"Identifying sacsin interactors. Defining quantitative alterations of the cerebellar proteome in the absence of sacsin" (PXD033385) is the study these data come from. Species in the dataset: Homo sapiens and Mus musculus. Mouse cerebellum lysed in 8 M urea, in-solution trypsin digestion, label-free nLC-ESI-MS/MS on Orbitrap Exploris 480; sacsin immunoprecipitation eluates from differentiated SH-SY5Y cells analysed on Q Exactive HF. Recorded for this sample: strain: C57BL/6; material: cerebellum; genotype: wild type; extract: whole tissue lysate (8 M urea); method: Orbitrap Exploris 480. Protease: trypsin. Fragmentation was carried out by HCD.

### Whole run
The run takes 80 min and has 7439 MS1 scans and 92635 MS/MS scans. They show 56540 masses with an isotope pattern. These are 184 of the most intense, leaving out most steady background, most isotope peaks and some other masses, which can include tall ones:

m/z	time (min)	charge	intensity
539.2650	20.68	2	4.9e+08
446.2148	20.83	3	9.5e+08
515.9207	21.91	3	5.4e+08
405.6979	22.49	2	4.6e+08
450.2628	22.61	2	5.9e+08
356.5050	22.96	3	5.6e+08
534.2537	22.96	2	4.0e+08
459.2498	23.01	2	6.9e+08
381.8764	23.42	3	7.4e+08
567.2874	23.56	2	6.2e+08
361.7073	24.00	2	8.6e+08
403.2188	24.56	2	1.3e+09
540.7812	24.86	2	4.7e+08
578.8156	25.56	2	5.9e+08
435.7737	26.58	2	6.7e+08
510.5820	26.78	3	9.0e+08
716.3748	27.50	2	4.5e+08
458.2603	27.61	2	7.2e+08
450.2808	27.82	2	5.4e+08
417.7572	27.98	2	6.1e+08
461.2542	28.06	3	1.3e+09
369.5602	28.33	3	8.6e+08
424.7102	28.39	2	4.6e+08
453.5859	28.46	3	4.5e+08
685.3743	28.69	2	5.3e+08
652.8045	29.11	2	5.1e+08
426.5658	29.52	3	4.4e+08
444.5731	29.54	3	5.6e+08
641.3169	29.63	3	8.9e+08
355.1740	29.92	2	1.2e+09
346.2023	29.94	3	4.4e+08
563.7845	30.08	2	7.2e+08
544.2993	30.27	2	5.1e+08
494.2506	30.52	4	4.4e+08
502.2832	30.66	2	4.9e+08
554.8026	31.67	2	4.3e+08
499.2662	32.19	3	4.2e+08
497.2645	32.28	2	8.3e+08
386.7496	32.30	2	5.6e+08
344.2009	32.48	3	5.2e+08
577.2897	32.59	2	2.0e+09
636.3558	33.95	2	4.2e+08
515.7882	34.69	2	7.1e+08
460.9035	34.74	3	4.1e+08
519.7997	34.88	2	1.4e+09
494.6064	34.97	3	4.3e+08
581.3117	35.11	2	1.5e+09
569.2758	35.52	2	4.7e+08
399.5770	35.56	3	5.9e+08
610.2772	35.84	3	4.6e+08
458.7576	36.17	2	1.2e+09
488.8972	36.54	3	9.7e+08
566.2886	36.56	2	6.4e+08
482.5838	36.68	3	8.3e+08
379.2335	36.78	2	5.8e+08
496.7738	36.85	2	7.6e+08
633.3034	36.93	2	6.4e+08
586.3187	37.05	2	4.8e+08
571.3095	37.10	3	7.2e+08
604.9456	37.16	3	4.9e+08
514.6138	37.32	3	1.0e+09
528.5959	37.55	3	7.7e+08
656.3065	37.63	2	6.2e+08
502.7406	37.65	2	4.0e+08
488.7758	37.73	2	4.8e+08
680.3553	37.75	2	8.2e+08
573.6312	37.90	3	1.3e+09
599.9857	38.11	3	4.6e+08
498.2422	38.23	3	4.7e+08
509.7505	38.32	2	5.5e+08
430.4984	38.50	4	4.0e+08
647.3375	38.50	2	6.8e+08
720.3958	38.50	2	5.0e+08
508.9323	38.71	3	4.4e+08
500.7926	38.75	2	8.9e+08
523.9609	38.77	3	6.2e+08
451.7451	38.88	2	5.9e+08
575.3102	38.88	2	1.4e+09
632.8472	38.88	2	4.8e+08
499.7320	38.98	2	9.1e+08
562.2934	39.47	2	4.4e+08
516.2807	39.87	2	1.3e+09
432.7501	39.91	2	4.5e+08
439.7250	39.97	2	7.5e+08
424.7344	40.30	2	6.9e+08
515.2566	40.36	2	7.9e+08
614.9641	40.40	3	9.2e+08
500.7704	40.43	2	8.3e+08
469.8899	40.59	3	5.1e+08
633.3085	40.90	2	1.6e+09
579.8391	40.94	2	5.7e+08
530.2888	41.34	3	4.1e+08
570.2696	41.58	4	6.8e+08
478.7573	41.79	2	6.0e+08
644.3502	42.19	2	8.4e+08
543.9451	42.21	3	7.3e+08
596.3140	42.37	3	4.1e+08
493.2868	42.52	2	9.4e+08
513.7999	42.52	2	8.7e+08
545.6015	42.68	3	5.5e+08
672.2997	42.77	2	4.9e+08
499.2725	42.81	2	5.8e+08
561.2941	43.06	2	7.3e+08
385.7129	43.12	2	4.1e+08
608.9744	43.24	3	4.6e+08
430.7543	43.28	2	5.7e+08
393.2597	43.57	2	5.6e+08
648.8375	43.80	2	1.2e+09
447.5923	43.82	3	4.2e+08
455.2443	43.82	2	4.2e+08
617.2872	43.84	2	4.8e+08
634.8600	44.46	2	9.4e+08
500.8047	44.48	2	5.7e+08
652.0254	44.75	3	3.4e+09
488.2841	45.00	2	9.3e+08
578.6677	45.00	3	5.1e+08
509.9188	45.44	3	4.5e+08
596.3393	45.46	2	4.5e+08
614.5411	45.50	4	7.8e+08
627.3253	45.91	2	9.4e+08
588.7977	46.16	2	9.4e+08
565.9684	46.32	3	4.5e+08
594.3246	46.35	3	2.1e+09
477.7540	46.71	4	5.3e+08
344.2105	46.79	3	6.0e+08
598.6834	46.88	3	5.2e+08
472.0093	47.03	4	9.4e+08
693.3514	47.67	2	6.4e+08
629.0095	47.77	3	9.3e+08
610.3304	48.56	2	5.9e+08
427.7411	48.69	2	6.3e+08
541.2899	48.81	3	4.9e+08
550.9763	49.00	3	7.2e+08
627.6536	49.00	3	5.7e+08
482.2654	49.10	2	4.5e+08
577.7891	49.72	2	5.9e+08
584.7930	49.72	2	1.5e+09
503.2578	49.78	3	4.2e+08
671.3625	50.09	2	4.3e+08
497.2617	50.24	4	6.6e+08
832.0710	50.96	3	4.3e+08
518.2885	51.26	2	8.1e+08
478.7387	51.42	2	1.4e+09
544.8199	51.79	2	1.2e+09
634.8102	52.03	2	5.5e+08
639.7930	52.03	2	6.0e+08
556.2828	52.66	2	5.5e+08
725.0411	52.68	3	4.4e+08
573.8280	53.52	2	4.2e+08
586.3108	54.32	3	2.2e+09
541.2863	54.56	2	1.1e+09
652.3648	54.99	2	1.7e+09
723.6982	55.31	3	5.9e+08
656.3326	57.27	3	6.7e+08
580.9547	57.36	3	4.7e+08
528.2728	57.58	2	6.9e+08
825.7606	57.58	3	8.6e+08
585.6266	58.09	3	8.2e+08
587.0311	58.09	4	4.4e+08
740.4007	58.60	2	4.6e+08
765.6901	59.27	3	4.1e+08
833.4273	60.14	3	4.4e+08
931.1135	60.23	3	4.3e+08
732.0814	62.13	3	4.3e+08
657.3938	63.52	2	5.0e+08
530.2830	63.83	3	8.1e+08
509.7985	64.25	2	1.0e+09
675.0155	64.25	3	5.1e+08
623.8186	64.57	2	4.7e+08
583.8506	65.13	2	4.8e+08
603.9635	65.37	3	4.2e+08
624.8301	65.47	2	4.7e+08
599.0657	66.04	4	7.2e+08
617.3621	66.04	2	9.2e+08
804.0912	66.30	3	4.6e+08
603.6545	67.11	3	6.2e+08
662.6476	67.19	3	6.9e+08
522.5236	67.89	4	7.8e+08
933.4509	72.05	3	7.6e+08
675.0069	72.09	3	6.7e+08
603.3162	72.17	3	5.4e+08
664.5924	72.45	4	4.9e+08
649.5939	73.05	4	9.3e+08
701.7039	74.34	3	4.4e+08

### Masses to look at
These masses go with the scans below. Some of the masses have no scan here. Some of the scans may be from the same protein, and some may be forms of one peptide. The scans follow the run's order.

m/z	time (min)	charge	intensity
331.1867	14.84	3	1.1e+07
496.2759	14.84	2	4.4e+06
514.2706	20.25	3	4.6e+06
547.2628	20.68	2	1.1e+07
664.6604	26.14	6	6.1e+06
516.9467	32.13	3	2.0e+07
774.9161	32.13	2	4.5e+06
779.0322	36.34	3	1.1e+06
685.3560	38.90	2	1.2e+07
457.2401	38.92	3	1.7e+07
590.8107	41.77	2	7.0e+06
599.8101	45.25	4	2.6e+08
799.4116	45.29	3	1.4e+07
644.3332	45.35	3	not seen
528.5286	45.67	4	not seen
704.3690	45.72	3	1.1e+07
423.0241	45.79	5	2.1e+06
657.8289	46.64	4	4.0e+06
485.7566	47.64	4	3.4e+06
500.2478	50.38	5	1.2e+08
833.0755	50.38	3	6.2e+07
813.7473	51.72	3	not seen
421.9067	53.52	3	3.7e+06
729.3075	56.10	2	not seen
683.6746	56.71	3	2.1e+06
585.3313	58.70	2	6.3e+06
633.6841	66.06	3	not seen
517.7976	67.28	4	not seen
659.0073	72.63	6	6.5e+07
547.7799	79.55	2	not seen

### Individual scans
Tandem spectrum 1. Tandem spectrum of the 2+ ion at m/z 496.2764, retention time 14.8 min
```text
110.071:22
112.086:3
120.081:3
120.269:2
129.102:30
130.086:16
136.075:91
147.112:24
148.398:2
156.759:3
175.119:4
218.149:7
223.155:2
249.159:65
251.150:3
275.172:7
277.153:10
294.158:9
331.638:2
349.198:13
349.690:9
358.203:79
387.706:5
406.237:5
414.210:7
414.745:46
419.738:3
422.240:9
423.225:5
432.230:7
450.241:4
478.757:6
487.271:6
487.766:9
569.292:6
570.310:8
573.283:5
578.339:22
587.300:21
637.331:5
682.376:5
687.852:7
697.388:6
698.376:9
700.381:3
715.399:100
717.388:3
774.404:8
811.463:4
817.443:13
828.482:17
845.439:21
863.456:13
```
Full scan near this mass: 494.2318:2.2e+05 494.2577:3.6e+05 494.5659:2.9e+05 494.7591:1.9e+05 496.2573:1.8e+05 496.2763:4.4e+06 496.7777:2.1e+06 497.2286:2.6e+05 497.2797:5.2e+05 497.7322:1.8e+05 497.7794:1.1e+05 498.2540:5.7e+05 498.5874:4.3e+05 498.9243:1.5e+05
Assignments:
ion	m/z
y1	147.112
y2	218.149
y3	275.172
y4	422.240
y5	578.339
y6	715.399
y6(2+)	358.203
y7	828.482
y7(2+)	414.745
b2	277.153
b3	414.210
b4	570.310
b5	717.388
b6	774.404
b6(2+)	387.706
b7	845.439
b7(2+)	423.225
y1-18	129.102
y1-17	130.086
y6-17	698.376
y6-17(2+)	349.690
y7-17	811.463
a2	249.159
a7	817.443
prec-18(2+)	487.271
prec-17(2+)	487.766
internal-LH-28	223.155
internal-LH	251.150
Imm-H	110.071
Imm-R-17	112.086
Imm-F	120.081
Imm-Y	136.075
Match: YLHRFGAK
Estimated probability: 99%
Could also be: none

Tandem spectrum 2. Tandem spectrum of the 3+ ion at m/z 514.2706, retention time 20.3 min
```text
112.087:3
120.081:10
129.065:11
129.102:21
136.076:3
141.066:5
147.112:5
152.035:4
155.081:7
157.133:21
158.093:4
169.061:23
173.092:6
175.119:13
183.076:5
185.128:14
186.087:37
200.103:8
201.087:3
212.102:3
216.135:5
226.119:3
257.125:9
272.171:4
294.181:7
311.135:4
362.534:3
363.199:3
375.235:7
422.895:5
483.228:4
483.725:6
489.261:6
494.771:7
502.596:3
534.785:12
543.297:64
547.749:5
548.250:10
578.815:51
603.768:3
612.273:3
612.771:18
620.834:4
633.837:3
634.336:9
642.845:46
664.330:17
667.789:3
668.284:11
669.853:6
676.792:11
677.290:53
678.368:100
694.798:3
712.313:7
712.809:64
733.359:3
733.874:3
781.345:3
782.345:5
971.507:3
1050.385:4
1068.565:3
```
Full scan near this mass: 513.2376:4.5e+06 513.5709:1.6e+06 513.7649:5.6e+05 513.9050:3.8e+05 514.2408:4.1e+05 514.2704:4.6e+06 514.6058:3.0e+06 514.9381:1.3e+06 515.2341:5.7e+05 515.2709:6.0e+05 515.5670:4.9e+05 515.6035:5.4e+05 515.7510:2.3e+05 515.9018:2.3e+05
Assignments:
ion	m/z
y1	175.119
y3	363.199
y8(2+)	494.771
y9(2+)	543.297
y10(2+)	578.815
y11(2+)	642.845
y12(2+)	678.368
b2	186.087
b3	257.125
y8-17	971.507
y9-17	1068.565
y9-17(2+)	534.785
y11-18(2+)	633.837
y11-17(2+)	634.336
y12-17(2+)	669.853
y13-17(2+)	733.874
b2-17	169.061
a2	158.093
internal-QA	200.103
Imm-R-17	112.087
Match: GQAQAPPRVIC(+57.02)TSR
Estimated probability: 99%
Could also be: none

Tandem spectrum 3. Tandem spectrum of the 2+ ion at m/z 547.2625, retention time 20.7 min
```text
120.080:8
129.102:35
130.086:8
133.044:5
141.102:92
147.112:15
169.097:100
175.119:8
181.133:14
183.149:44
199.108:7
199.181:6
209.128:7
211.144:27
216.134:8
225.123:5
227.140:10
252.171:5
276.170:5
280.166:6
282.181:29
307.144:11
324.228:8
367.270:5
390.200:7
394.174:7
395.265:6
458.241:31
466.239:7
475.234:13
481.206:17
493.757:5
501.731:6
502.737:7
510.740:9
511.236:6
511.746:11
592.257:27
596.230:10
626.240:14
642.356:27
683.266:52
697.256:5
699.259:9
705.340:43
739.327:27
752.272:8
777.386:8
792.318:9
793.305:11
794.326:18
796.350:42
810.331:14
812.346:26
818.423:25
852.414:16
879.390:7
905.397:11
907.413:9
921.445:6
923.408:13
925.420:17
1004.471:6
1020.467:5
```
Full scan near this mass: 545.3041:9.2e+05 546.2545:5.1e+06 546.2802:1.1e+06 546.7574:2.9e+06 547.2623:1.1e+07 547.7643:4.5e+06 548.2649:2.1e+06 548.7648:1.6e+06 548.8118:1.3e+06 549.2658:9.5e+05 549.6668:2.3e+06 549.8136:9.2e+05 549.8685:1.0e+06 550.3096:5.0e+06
Assignments: none
Match: no peptide assigned

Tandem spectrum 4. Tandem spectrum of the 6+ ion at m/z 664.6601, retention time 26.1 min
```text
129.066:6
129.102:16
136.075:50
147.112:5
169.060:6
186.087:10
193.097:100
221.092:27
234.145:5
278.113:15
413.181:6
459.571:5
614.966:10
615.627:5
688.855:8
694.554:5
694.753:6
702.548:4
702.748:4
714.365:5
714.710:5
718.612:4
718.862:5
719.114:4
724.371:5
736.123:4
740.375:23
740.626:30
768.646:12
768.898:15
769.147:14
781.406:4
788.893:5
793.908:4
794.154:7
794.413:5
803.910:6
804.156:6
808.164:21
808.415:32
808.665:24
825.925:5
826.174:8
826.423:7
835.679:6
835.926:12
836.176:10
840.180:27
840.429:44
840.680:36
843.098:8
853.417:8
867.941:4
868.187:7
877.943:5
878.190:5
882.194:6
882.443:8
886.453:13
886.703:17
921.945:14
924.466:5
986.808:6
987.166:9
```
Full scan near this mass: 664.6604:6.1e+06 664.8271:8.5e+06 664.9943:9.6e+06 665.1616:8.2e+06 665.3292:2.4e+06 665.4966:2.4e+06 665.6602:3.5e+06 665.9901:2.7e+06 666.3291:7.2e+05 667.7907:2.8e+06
Assignments:
ion	m/z
y1	147.112
y2	234.145
y13(2+)	688.855
y13(3+)	459.571
y14(2+)	724.371
y15(2+)	788.893
y16(2+)	853.417
y17(3+)	614.966
y24(3+)	843.098
b2	221.092
b3	278.113
y1-18	129.102
a2	193.097
internal-GAG	186.087
Imm-Y	136.075
Match: GYGYGQGAGTLSTDKGESLGIKHEEAPGHRPTTNPNASK
Estimated probability: 90%
Could also be: none

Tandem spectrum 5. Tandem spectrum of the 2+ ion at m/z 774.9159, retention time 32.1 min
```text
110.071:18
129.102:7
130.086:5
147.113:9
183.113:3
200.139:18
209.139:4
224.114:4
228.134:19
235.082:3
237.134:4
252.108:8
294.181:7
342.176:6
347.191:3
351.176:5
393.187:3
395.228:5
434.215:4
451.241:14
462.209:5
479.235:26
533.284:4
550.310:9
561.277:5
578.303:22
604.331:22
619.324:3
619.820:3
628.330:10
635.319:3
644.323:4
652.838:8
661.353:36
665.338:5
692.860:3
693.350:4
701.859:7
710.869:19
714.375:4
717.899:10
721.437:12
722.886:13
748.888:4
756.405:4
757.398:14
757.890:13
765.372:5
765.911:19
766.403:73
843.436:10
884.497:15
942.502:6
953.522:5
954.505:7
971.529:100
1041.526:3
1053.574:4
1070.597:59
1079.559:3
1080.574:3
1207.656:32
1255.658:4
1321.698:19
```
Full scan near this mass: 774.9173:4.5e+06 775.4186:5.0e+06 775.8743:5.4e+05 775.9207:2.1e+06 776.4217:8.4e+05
Assignments:
ion	m/z
y1	147.113
y2	294.181
y3	395.228
y6	721.437
y7	884.497
y8	971.529
y9	1070.597
y10	1207.656
y10(2+)	604.331
y11	1321.698
y11(2+)	661.353
y12(2+)	717.899
b2	228.134
b3	342.176
b4	479.235
b5	578.303
b6	665.338
b9	1041.526
b11	1255.658
b11(2+)	628.330
b12(2+)	701.859
y1-18	129.102
y1-17	130.086
y8-18	953.522
y8-17	954.505
y9-17	1053.574
y11-17(2+)	652.838
b4-17	462.209
b5-17	561.277
b11-18(2+)	619.324
b11-17(2+)	619.820
b12-18(2+)	692.860
b12-17(2+)	693.350
a2	200.139
a4	451.241
a5	550.310
prec-18(2+)	765.911
prec-17(2+)	766.403
internal-HV-28	209.139
internal-NH-28	224.114
internal-HV	237.134
internal-NH	252.108
internal-NHV	351.176
Imm-H	110.071
Match: NLNHVSYGRLTFK
Estimated probability: 99%
Could also be: none

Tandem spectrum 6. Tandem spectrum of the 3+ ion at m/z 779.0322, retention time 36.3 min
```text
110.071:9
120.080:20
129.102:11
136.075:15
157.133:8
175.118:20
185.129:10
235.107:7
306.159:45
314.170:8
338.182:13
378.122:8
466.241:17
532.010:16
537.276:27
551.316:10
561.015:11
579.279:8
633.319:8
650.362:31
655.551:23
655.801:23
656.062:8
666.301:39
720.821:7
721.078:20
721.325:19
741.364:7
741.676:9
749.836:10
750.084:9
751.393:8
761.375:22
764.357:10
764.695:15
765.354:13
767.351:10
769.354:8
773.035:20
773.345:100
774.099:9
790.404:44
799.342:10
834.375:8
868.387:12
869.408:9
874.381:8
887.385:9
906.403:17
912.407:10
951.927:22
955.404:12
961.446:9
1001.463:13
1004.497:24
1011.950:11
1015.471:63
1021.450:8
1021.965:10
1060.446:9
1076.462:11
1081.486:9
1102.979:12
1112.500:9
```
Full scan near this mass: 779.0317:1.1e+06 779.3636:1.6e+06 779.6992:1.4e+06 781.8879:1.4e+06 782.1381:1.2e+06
Assignments:
ion	m/z
y1	175.118
y2	306.159
y6	799.342
y11(2+)	666.301
y13(2+)	773.345
y15(2+)	887.385
y16(2+)	951.927
b6	790.404
b8	1004.497
b15(2+)	869.408
b17(2+)	1015.471
y17-17(2+)	1021.450
y18-17(2+)	1102.979
prec-18(3+)	773.035
Imm-Y	136.075
Match: IYREIDVDRSGTMNSYEMR
Estimated probability: 90%
Could also be: none

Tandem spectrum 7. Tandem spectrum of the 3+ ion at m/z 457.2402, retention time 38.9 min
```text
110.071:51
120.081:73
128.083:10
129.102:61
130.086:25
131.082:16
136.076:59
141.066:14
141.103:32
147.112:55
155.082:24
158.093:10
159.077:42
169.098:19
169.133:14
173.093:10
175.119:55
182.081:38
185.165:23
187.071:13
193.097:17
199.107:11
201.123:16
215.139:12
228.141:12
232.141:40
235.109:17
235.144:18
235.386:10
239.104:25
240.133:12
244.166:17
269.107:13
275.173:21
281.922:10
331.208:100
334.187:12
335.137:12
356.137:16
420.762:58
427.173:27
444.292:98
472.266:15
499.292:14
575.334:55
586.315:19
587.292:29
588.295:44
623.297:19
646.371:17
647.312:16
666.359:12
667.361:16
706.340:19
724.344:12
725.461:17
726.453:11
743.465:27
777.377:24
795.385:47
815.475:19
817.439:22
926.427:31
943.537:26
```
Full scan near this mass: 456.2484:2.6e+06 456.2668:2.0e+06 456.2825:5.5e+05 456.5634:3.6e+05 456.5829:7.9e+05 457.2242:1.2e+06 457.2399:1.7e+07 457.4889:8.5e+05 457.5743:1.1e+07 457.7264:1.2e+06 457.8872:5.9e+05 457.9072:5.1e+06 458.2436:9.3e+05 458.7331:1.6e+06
Assignments:
ion	m/z
y1	175.119
y2	232.141
y3	331.208
y4	444.292
y5	575.334
y6	646.371
y9	943.537
b2	159.077
b4	427.173
b6	623.297
b7	724.344
b8	795.385
b9	926.427
y1-17	158.093
b2-18	141.066
b7-18	706.340
b8-18	777.377
a2	131.082
internal-TA-18	155.082
internal-TA	173.093
internal-VT	201.123
internal-MH	269.107
internal-HPV	334.187
internal-SMH	356.137
Imm-H	110.071
Match: ASMHPVTAMLVGR
Estimated probability: 99%
Could also be: none

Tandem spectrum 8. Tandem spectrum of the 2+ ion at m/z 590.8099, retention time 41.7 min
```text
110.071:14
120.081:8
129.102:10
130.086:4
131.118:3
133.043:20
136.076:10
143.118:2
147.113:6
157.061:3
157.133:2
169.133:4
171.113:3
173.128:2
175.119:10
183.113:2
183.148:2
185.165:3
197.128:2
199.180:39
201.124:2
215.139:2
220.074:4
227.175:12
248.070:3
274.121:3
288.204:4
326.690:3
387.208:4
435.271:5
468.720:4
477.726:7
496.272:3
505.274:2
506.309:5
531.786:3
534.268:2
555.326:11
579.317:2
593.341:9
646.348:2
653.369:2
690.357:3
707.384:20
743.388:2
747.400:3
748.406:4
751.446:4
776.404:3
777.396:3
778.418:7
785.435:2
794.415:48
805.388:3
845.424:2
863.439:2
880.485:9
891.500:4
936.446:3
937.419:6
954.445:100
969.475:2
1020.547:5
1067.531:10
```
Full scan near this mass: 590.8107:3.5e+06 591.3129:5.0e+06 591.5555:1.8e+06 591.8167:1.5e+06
Assignments:
ion	m/z
y1	175.119
y2	288.204
y3	435.271
y4	506.309
y5	593.341
y6	707.384
y7	794.415
y8	954.445
y8(2+)	477.726
y9	1067.531
y9(2+)	534.268
b2	227.175
b3	387.208
y6-17	690.357
y7-18	776.404
y7-17	777.396
y8-17	937.419
y8-18(2+)	468.720
a2	199.180
internal-C(+57.02)S-28	220.074
internal-C(+57.02)S	248.070
internal-LC(+57.02)	274.121
Imm-F	120.081
Imm-C(cam)	133.043
Match: LLC(+57.02)SNSAFLR
Estimated probability: 99%
Could also be: none
Probably mixed in: RVVAEPVELAQEFRK, 3+, precursor 591.00. Ions: y1 147.113, b5 555.326, b7 751.446, y6 778.418, b8 880.485, y7 891.500, y8 1020.547

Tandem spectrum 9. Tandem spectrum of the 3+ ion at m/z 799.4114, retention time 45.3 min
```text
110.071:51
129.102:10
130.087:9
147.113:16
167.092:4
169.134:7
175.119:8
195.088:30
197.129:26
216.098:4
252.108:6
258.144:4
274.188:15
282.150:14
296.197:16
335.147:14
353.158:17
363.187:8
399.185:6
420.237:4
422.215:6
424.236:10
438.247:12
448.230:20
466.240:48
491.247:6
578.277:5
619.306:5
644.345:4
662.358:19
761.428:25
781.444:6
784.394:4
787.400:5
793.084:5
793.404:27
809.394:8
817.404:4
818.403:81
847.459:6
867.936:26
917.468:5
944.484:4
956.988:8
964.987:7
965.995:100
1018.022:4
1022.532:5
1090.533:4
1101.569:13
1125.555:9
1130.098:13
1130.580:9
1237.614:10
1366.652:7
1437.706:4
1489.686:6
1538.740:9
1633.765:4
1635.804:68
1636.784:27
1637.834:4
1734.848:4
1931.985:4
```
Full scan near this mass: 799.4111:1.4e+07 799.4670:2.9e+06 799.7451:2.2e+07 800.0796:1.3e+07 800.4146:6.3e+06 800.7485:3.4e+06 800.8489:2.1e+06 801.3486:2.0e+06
Assignments:
ion	m/z
y1	147.113
y3	363.187
y5	491.247
y6	578.277
y8	847.459
y8(2+)	424.236
y10	1090.533
y11	1237.614
y11(2+)	619.306
y12	1366.652
y13	1437.706
y14	1538.740
y15	1635.804
y15(2+)	818.403
y16	1734.848
y16(2+)	867.936
y17(2+)	917.468
y18(2+)	965.995
y19(2+)	1022.532
y21(2+)	1101.569
y22(2+)	1130.098
b2	195.088
b3	252.108
b4	353.158
b5	466.240
b6(2+)	282.150
b7	662.358
b8	761.428
b22(2+)	1125.555
y1-18	129.102
y1-17	130.087
y2-18	258.144
y9-18	944.484
y15-18(2+)	809.394
y18-18(2+)	956.988
b4-18	335.147
b5-18	448.230
b7-18	644.345
a2	167.092
a5	438.247
prec-18(3+)	793.404
internal-PV-28	169.134
internal-PV	197.129
internal-GGT	216.098
internal-PVV	296.197
internal-PTAE	399.185
Imm-H	110.071
Match: HGGTIPVVPTAEFQDRISGASEK
Estimated probability: 99%
Could also be: none

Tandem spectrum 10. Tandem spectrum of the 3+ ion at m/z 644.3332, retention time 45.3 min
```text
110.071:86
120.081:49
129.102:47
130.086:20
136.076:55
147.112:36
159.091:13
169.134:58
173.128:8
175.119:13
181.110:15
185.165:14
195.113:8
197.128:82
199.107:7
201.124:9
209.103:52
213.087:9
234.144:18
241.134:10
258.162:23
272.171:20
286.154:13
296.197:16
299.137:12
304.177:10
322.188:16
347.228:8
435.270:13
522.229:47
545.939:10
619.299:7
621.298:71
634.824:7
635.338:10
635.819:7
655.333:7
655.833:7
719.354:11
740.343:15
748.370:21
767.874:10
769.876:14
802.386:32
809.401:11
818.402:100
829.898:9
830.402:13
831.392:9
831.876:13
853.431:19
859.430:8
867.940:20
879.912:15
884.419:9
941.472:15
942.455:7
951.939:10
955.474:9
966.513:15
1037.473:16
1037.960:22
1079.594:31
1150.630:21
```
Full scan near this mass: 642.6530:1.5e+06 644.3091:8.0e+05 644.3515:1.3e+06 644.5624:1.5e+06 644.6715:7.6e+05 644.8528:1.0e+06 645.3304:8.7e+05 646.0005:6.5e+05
Against scan 9, this peptide measures about 465.23 Da lighter. Shared peaks include that scan's y1, y15(2+) and y16(2+). Moved by the same mass: that scan's b7 to 197.128 (b2 here), b8 to 296.197 (b3 here).
Assignments:
ion	m/z
y1	147.112
y13(2+)	719.354
y14(2+)	769.876
y15(2+)	818.402
y15(3+)	545.939
y16(2+)	867.940
b2	197.128
b3	296.197
y1-18	129.102
y1-17	130.086
y4-17(2+)	209.103
y15-18(2+)	809.401
y16-17(2+)	859.430
a2	169.134
Imm-F	120.081
Match: PVVPTAEFQDRISGASEK
Estimated probability: 90%
Could also be: none

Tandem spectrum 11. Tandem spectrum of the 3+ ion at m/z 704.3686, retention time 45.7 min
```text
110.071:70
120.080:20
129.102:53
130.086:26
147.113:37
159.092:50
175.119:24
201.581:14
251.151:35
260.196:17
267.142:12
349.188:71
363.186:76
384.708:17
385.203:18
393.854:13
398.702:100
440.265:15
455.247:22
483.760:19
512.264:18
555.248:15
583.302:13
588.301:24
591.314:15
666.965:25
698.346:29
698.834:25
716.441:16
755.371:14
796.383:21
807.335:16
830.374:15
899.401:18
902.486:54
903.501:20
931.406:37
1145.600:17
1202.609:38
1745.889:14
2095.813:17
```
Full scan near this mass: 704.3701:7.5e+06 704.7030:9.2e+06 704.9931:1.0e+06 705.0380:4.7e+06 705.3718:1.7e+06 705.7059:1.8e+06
Assignments:
ion	m/z
y1	147.113
y2	260.196
y6	716.441
y8	902.486
y10	1145.600
y11	1202.609
b4	588.301
b5(2+)	363.186
b6(2+)	398.702
b7(2+)	455.247
b8(2+)	483.760
b9(2+)	512.264
b12(2+)	698.346
y1-18	129.102
y1-17	130.086
Imm-H	110.071
Imm-F	120.080
Imm-W	159.092
Match: FRHFHALGGWGELQNTIK
Estimated probability: 99%
Could also be: none

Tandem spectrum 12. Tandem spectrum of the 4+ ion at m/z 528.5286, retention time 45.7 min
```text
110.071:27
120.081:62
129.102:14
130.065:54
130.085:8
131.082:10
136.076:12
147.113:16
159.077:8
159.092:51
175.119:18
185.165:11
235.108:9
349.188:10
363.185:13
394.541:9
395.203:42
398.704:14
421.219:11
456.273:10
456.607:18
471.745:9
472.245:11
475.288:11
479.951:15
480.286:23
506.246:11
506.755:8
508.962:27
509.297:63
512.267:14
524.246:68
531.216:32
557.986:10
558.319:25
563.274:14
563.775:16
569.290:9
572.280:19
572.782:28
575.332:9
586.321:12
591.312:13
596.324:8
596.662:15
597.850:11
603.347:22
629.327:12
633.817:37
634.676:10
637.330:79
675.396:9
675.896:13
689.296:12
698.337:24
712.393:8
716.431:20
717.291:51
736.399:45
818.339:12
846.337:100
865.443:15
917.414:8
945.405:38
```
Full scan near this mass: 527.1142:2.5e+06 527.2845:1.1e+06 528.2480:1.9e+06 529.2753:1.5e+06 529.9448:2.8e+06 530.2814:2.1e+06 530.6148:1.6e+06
Same neutral mass as scan 11, at another charge and at about the same time. The peaks in common include that scan's b5(2+), b6(2+), b9(2+), b12(2+), y1 and y6.
Assignments:
ion	m/z
y1	147.113
y4	475.288
y5	603.347
y6	716.431
b5(2+)	363.185
b6(2+)	398.704
b9(2+)	512.267
b11(2+)	633.817
b12(2+)	698.337
y1-18	129.102
y1-17	130.085
y5-17	586.321
Imm-H	110.071
Imm-F	120.081
Imm-W	159.092
Match: FRHFHALGGWGELQNTIK
Estimated probability: 90%
Could also be: none
Probably mixed in: RDDGSWEVIEGYR, 3+, precursor 527.91. Ions: y1 175.119, y3 395.203, y4 524.246, b5 531.216, y5 637.330, b6 717.291, y6 736.399, b7 846.337, y7 865.443, b8 945.405

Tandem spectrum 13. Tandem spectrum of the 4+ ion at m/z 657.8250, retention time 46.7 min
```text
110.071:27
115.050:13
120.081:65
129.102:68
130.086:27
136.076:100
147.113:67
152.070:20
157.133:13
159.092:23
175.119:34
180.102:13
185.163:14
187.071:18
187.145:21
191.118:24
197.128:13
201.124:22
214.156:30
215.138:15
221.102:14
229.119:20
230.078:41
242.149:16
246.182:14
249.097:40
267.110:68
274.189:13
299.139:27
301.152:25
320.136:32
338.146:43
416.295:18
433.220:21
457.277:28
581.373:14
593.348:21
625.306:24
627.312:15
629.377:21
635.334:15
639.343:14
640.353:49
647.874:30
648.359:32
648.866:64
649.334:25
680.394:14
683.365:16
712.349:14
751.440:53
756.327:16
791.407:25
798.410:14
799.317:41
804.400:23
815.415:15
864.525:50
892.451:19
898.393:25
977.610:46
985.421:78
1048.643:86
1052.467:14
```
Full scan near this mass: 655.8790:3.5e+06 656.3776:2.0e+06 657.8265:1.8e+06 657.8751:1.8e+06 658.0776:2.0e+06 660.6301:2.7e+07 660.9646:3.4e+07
Assignments:
ion	m/z
y1	147.113
y3	416.295
y6	791.407
y7	892.451
y12(2+)	712.349
y1-18	129.102
y1-17	130.086
a2	191.118
Imm-H	110.071
Imm-F	120.081
Imm-W	159.092
Match: AFWDVHRPVPGC(+57.02)VNTTEMDIRK
Estimated probability: 60%
Could also be: none
Probably mixed in: EHALLAYTLGVK, 2+, precursor 657.87. Ions: y2 246.182, b2 267.110, b3 338.146, y6 680.394, b7 798.410, y10 1048.643

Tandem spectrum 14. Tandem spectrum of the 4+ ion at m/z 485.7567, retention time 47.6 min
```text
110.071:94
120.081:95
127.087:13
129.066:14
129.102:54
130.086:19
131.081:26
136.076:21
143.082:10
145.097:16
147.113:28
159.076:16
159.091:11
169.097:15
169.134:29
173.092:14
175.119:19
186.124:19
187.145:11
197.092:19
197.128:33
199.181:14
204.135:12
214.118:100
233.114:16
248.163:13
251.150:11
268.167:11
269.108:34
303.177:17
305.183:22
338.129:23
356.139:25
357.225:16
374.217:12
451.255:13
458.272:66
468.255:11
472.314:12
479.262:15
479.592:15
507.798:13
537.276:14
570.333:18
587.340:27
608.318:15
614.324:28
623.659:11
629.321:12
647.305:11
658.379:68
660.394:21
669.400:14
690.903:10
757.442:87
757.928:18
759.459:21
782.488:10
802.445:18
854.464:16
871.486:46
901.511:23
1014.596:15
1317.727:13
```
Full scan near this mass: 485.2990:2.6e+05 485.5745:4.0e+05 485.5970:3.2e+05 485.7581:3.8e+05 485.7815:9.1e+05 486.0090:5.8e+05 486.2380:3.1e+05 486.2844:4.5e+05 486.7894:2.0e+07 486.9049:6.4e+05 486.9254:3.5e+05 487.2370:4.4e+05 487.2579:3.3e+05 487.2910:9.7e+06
Relative to scan 7, this peptide measures about 570.30 Da heavier. Recurring here: that scan's b2. Shifted by that mass: that scan's y2 to 802.445 (y7 here), y3 to 901.511 (y8 here), y4 to 1014.596 (y9 here).
Assignments:
ion	m/z
y2	233.114
y7	802.445
y8	901.511
y8(2+)	451.255
y9	1014.596
y9(2+)	507.798
y12	1317.727
y17(3+)	623.659
b2	159.076
b16(2+)	854.464
a2	131.081
Imm-H	110.071
Match: ASMHPVTAMLVGRDLKVD
Estimated probability: 90%
Could also be: none

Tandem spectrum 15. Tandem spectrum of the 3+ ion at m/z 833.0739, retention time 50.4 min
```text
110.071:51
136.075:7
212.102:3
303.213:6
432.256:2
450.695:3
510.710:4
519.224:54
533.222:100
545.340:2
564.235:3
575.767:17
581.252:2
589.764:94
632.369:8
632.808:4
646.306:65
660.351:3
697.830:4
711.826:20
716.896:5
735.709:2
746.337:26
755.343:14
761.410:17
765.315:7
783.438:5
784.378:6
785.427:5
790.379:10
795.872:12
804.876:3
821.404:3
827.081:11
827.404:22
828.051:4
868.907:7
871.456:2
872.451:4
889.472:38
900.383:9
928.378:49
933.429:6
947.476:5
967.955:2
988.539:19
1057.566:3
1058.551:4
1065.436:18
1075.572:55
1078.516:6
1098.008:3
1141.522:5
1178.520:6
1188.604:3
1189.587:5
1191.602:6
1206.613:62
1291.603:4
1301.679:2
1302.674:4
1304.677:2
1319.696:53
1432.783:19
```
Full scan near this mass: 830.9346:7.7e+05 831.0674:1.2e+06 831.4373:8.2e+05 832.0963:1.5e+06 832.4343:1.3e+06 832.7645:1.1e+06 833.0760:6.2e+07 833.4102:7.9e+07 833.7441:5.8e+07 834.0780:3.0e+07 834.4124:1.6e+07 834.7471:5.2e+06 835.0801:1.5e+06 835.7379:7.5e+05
Assignments:
ion	m/z
y2	303.213
y3	432.256
y4	545.340
y5	632.369
y6	761.410
y7	889.472
y8	988.539
y9	1075.572
y10	1206.613
y11	1319.696
y11(2+)	660.351
y12	1432.783
y12(2+)	716.896
y13(2+)	785.427
y18(3+)	735.709
b4	564.235
b6	765.315
b7	928.378
b8	1065.436
b8(2+)	533.222
b9	1178.520
b9(2+)	589.764
b10	1291.603
b10(2+)	646.306
b11(2+)	711.826
b12(2+)	755.343
b13(2+)	804.876
b14(2+)	868.907
b15(2+)	933.429
b18(2+)	1098.008
y7-18	871.456
y7-17	872.451
y9-18	1057.566
y9-17	1058.551
y10-18	1188.604
y10-17	1189.587
y11-18	1301.679
y11-17	1302.674
b9-17(2+)	581.252
b12-18(2+)	746.337
b13-18(2+)	795.872
a7	900.383
prec-17(3+)	827.404
Imm-H	110.071
Imm-Y	136.075
Match: YERDSNYHLLMSVQESLERK
Estimated probability: 99%
Could also be: none

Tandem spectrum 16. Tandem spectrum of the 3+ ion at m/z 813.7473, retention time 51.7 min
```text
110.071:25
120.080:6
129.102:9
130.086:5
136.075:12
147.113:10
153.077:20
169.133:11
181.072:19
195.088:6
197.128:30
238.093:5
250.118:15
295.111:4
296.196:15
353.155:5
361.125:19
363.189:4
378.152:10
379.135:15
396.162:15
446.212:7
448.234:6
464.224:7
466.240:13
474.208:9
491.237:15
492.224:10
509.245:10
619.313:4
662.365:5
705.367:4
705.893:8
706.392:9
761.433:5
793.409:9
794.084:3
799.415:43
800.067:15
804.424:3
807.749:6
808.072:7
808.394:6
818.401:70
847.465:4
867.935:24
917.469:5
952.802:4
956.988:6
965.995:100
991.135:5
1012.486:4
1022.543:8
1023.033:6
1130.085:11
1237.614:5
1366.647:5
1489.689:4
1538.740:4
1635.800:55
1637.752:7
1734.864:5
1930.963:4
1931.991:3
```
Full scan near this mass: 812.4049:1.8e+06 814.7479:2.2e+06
Relative to scan 9, the neutral mass is about 43.01 Da heavier. Shared peaks include that scan's y15, y15(2+), y16, y16(2+), y17(2+), y18(2+), y19(2+) and y22(2+). Shifted by that mass: that scan's b2 to 238.093, b3 to 295.111, b4 to 396.162, b5 to 509.245, b7 to 705.367.
Assignments:
ion	m/z
y1	147.113
y3	363.189
y8	847.465
y11	1237.614
y11(2+)	619.313
y12	1366.647
y14	1538.740
y15	1635.800
y15(2+)	818.401
y16	1734.864
y16(2+)	867.935
y17(2+)	917.469
y18(2+)	965.995
y19(2+)	1022.543
y22(2+)	1130.085
b1	181.072
b2	238.093
b3	295.111
b4	396.162
b5	509.245
b7	705.367
y1-18	129.102
y1-17	130.086
y18-18(2+)	956.988
b4-18	378.152
a1	153.077
prec-18(3+)	807.749
prec-17(3+)	808.072
internal-PV-28	169.133
internal-PV	197.128
internal-PVV	296.196
Imm-H	110.071
Imm-F	120.080
Match: (+43.01)-HGGTIPVVPTAEFQDRISGASEK
Estimated probability: 90%
Could also be: none

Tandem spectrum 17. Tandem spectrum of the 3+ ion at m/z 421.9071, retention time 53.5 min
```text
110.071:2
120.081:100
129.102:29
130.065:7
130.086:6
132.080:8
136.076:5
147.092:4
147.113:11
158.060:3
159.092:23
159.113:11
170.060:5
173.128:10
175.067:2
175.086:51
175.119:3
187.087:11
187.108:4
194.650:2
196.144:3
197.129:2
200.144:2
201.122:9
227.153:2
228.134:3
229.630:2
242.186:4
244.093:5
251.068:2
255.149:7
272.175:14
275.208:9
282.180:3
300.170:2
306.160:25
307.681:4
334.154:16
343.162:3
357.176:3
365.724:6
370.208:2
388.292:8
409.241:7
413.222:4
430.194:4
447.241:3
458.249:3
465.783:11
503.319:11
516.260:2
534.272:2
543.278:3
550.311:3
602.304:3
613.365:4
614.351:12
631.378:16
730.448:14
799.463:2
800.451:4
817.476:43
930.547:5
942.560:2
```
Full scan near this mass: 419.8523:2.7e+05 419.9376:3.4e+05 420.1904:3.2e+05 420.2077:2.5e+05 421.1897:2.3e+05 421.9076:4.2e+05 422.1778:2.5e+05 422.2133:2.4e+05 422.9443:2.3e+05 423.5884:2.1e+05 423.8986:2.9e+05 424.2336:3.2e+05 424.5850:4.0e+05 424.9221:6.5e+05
Assignments:
ion	m/z
y1	147.113
y2	275.208
y3	388.292
y3(2+)	194.650
y4	503.319
y5	631.378
y6	730.448
y6(2+)	365.724
y7	817.476
y7(2+)	409.241
y8(2+)	465.783
b2	334.154
b3	447.241
b4	534.272
y1-18	129.102
y1-17	130.086
y5-18	613.365
y5-17	614.351
y5-17(2+)	307.681
y7-18	799.463
y7-17	800.451
b4-18	516.260
a2	306.160
internal-SV-28	159.113
internal-LS-28	173.128
internal-SV	187.108
internal-LS	201.122
internal-VQ	228.134
internal-LK	242.186
internal-QD	244.093
internal-WL-28	272.175
internal-WL	300.170
internal-VQD	343.162
internal-QDL	357.176
internal-SVQD	430.194
Imm-F	120.081
Imm-W	159.092
Match: FWLSVQDLKK
Estimated probability: 99%
Could also be: none

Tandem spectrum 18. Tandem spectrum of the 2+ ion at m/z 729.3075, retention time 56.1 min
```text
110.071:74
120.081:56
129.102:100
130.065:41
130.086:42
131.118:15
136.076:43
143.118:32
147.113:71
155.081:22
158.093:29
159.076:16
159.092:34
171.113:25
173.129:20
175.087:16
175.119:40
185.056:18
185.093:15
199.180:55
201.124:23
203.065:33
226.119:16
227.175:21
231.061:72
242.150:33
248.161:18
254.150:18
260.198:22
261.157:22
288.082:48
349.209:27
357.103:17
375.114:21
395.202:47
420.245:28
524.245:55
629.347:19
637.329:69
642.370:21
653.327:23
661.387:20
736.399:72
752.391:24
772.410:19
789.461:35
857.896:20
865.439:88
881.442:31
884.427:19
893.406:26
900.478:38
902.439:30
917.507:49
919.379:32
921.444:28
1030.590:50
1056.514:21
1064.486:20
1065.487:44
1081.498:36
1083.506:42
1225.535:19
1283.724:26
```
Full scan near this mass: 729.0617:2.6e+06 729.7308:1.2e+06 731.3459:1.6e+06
Assignments:
ion	m/z
y1	175.119
y3	395.202
y4	524.245
y5	637.329
y6	736.399
y7	865.439
y8	1083.506
b2	231.061
b3	288.082
b4	375.114
y1-17	158.093
b4-18	357.103
a2	203.065
Imm-Y	136.076
Imm-W	159.092
Match: DDGSW(+31.99)EVIEGYR
Estimated probability: 90%
Could also be: none

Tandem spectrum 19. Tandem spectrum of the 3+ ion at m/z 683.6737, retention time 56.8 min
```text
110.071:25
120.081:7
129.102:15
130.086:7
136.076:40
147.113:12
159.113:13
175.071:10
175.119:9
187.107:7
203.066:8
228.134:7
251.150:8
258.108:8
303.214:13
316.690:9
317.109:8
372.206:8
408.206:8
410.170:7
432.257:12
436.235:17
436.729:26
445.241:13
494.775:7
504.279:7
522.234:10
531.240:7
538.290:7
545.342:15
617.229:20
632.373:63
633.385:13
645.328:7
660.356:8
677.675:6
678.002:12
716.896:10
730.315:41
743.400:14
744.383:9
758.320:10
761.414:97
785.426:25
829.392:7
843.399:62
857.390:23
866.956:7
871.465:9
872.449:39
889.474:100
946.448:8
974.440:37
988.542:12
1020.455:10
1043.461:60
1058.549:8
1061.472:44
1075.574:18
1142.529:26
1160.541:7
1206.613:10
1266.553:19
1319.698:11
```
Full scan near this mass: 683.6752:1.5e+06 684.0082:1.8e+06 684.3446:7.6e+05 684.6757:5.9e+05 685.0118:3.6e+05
Against scan 15, the neutral mass is about 448.20 Da lighter. The peaks in common include scan 15's y7, y8, y9, y10, y11, y11(2+), y12(2+) and y13(2+). Moved by the same mass, divided by the ion's charge: that scan's b6 to 317.109 (b3 here), b8 to 617.229 (b5 here), b9 to 730.315 (b6 here), b10 to 843.399 (b7 here), b12(2+) to 531.240 (b9(2+) here).
Assignments:
ion	m/z
y1	147.113
y2	303.214
y3	432.257
y4	545.342
y5	632.373
y5(2+)	316.690
y6	761.414
y7	889.474
y7(2+)	445.241
y8	988.542
y8(2+)	494.775
y9	1075.574
y9(2+)	538.290
y10	1206.613
y11	1319.698
y11(2+)	660.356
y12(2+)	716.896
y13(2+)	785.426
y14(2+)	866.956
y16(3+)	645.328
b2	203.066
b3	317.109
b5	617.229
b6	730.315
b7	843.399
b8	974.440
b9	1061.472
b9(2+)	531.240
b10	1160.541
y1-18	129.102
y1-17	130.086
y6-18	743.400
y6-17	744.383
y6-18(2+)	372.206
y7-18	871.465
y7-17	872.449
y7-18(2+)	436.235
y7-17(2+)	436.729
y9-17	1058.549
b9-18	1043.461
b9-18(2+)	522.234
b10-18	1142.529
a2	175.071
a8	946.448
prec-18(3+)	677.675
prec-17(3+)	678.002
internal-SV-28	159.113
internal-SV	187.107
internal-VQ	228.134
internal-HL	251.150
internal-QE	258.108
Imm-H	110.071
Imm-Y	136.076
Match: DSNYHLLMSVQESLERK
Estimated probability: 99%
Could also be: none

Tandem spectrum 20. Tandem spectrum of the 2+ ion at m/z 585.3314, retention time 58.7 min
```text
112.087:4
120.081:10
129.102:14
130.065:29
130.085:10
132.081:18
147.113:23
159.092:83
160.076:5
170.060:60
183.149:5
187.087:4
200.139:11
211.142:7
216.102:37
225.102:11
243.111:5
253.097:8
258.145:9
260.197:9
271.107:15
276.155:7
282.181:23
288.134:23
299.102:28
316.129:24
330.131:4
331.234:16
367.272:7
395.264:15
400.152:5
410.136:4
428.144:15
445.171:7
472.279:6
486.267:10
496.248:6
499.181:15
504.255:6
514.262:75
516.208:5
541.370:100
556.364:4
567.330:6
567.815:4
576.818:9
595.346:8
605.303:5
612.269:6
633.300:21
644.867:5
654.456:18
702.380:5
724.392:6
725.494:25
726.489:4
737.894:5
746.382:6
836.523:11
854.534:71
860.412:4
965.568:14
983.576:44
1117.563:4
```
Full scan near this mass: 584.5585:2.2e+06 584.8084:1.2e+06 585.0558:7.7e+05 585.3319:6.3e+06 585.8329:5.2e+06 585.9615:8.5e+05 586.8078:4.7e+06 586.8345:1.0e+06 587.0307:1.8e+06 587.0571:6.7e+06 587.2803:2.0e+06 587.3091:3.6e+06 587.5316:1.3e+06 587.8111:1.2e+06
Assignments:
ion	m/z
y1	147.113
y2	260.197
y3	331.234
y5	541.370
y6	654.456
y7	725.494
y8	854.534
y9	983.576
b2	316.129
b3	445.171
b4	516.208
y1-18	129.102
y1-17	130.085
y8-18	836.523
y9-18	965.568
a2	288.134
prec-17(2+)	576.818
internal-IP-28	183.149
internal-IP	211.142
internal-AIP	282.181
internal-EEA	330.131
internal-AIPL	395.264
Imm-W	159.092
Match: WEEAIPLALK
Estimated probability: 99%
Could also be: none

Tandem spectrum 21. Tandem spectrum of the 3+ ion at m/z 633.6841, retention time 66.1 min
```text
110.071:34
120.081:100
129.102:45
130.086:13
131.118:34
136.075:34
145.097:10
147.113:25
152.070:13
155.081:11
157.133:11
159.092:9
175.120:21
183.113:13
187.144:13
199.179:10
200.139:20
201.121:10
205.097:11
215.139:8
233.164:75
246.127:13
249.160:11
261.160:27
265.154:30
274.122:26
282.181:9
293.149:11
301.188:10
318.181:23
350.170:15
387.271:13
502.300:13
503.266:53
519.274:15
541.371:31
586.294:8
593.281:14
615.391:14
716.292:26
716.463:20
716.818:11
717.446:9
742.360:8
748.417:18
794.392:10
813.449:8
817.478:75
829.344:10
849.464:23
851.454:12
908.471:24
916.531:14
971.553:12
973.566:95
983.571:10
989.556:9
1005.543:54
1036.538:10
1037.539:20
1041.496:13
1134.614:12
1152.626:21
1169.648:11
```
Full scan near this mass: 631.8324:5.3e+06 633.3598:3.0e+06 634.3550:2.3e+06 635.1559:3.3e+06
Relative to scan 20, the neutral mass is about 729.38 Da heavier. Recurring here: that scan's y1, y5 and y9.
Assignments:
ion	m/z
y1	147.113
y5	541.371
y9	983.571
y10	1169.648
b2	274.122
y1-18	129.102
y1-17	130.086
y10-17	1152.626
y13-17(2+)	748.417
a2	246.127
Imm-W	159.092
Match: LC(+57.02)IQSKWEEAIPLALK
Estimated probability: 90%
Could also be: none

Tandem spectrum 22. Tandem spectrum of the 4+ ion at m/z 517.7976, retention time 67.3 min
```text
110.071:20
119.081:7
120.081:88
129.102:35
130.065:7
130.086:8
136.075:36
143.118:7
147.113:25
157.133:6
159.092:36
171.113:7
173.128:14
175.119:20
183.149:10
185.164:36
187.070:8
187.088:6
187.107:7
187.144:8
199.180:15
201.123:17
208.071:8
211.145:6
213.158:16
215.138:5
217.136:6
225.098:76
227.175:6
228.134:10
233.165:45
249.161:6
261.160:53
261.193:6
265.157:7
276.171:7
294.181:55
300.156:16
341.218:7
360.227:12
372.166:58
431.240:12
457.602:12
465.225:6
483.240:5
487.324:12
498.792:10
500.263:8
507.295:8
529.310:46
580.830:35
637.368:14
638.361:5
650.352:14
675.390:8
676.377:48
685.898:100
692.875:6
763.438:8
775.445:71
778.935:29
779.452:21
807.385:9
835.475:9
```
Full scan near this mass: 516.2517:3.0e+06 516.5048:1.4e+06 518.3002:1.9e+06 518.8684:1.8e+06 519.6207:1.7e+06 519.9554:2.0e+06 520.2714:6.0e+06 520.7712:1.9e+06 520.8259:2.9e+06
Assignments:
ion	m/z
y1	175.119
y4	529.310
y4(2+)	265.157
y9(2+)	507.295
y10(2+)	580.830
y11(2+)	637.368
y12(2+)	685.898
y12(3+)	457.602
y13(2+)	778.935
y14(2+)	835.475
b2	213.158
y9-17(2+)	498.792
a2	185.164
internal-LGE	300.156
Imm-F	120.081
Imm-W	159.092
Match: VLGELWPLFGGRLTKPER
Estimated probability: 99%
Could also be: none

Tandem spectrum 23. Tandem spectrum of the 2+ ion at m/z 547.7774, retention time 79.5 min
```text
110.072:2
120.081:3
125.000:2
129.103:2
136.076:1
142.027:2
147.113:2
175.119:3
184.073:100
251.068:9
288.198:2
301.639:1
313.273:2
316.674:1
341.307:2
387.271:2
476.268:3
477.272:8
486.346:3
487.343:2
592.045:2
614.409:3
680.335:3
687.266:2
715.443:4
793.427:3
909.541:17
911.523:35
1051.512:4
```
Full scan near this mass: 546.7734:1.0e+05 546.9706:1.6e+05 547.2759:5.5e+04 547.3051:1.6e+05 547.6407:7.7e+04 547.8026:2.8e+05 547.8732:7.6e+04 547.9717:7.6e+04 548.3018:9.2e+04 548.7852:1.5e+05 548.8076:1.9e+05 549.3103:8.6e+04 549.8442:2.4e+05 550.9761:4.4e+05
Assignments: none
Match: none found

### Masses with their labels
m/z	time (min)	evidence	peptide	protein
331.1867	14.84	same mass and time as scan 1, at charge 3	YLHRFGAK	Glud1 (or a close relative)
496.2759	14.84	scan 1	YLHRFGAK	Glud1 (or a close relative)
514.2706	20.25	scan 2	GQAQAPPRVIC(+57.02)TSR	Mag
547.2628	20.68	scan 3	unlabelled	-
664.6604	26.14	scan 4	GYGYGQGAGTLSTDKGESLGIKHEEAPGHRPTTNPNASK	Csrp1
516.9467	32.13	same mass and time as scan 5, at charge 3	NLNHVSYGRLTFK	Glud1 (or a close relative)
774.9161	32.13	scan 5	NLNHVSYGRLTFK	Glud1 (or a close relative)
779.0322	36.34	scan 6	IYREIDVDRSGTMNSYEMR	Capn2
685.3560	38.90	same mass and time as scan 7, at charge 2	ASMHPVTAMLVGR	Lta4h
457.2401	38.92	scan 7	ASMHPVTAMLVGR	Lta4h
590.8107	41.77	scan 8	LLC(+57.02)SNSAFLR	Nae1
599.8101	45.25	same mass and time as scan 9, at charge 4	HGGTIPVVPTAEFQDRISGASEK	Glud1
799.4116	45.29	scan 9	HGGTIPVVPTAEFQDRISGASEK	Glud1
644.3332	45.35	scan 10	PVVPTAEFQDRISGASEK	Glud1
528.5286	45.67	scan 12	FRHFHALGGWGELQNTIK	Lta4h
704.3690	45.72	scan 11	FRHFHALGGWGELQNTIK	Lta4h
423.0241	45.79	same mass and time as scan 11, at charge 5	FRHFHALGGWGELQNTIK	Lta4h
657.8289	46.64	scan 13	AFWDVHRPVPGC(+57.02)VNTTEMDIRK (uncertain)	Rgs6, if the peptide is right
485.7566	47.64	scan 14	ASMHPVTAMLVGRDLKVD	Lta4h
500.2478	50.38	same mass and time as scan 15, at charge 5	YERDSNYHLLMSVQESLERK	Glud1
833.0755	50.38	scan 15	YERDSNYHLLMSVQESLERK	Glud1
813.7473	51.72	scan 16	(+43.01)-HGGTIPVVPTAEFQDRISGASEK	Glud1
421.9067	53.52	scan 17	FWLSVQDLKK	Rgs6
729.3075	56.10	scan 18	DDGSW(+31.99)EVIEGYR	Glud1 (or a close relative)
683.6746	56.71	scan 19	DSNYHLLMSVQESLERK	Glud1
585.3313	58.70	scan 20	WEEAIPLALK	Lta4h
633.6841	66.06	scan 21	LC(+57.02)IQSKWEEAIPLALK	Lta4h
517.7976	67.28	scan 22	VLGELWPLFGGRLTKPER	Abcd3
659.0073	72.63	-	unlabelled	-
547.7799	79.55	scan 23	unlabelled	-

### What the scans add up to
- Scans 1, 5, 9, 10, 15, 16, 18 and 19: 7 peptides of Glutamate dehydrogenase 1, mitochondrial (Glud1, P26443). These scans cover residues 125-136, 319-326, 445-477 and 481-503 of its 558 residues. 3 of the peptides could also come from a close relative.
- Scans 7, 11, 12, 14, 20 and 21: 5 peptides of Leukotriene A-4 hydrolase (Lta4h, P24527). These scans cover residues 338-355, 542-557 and 594-611 of its 611 residues.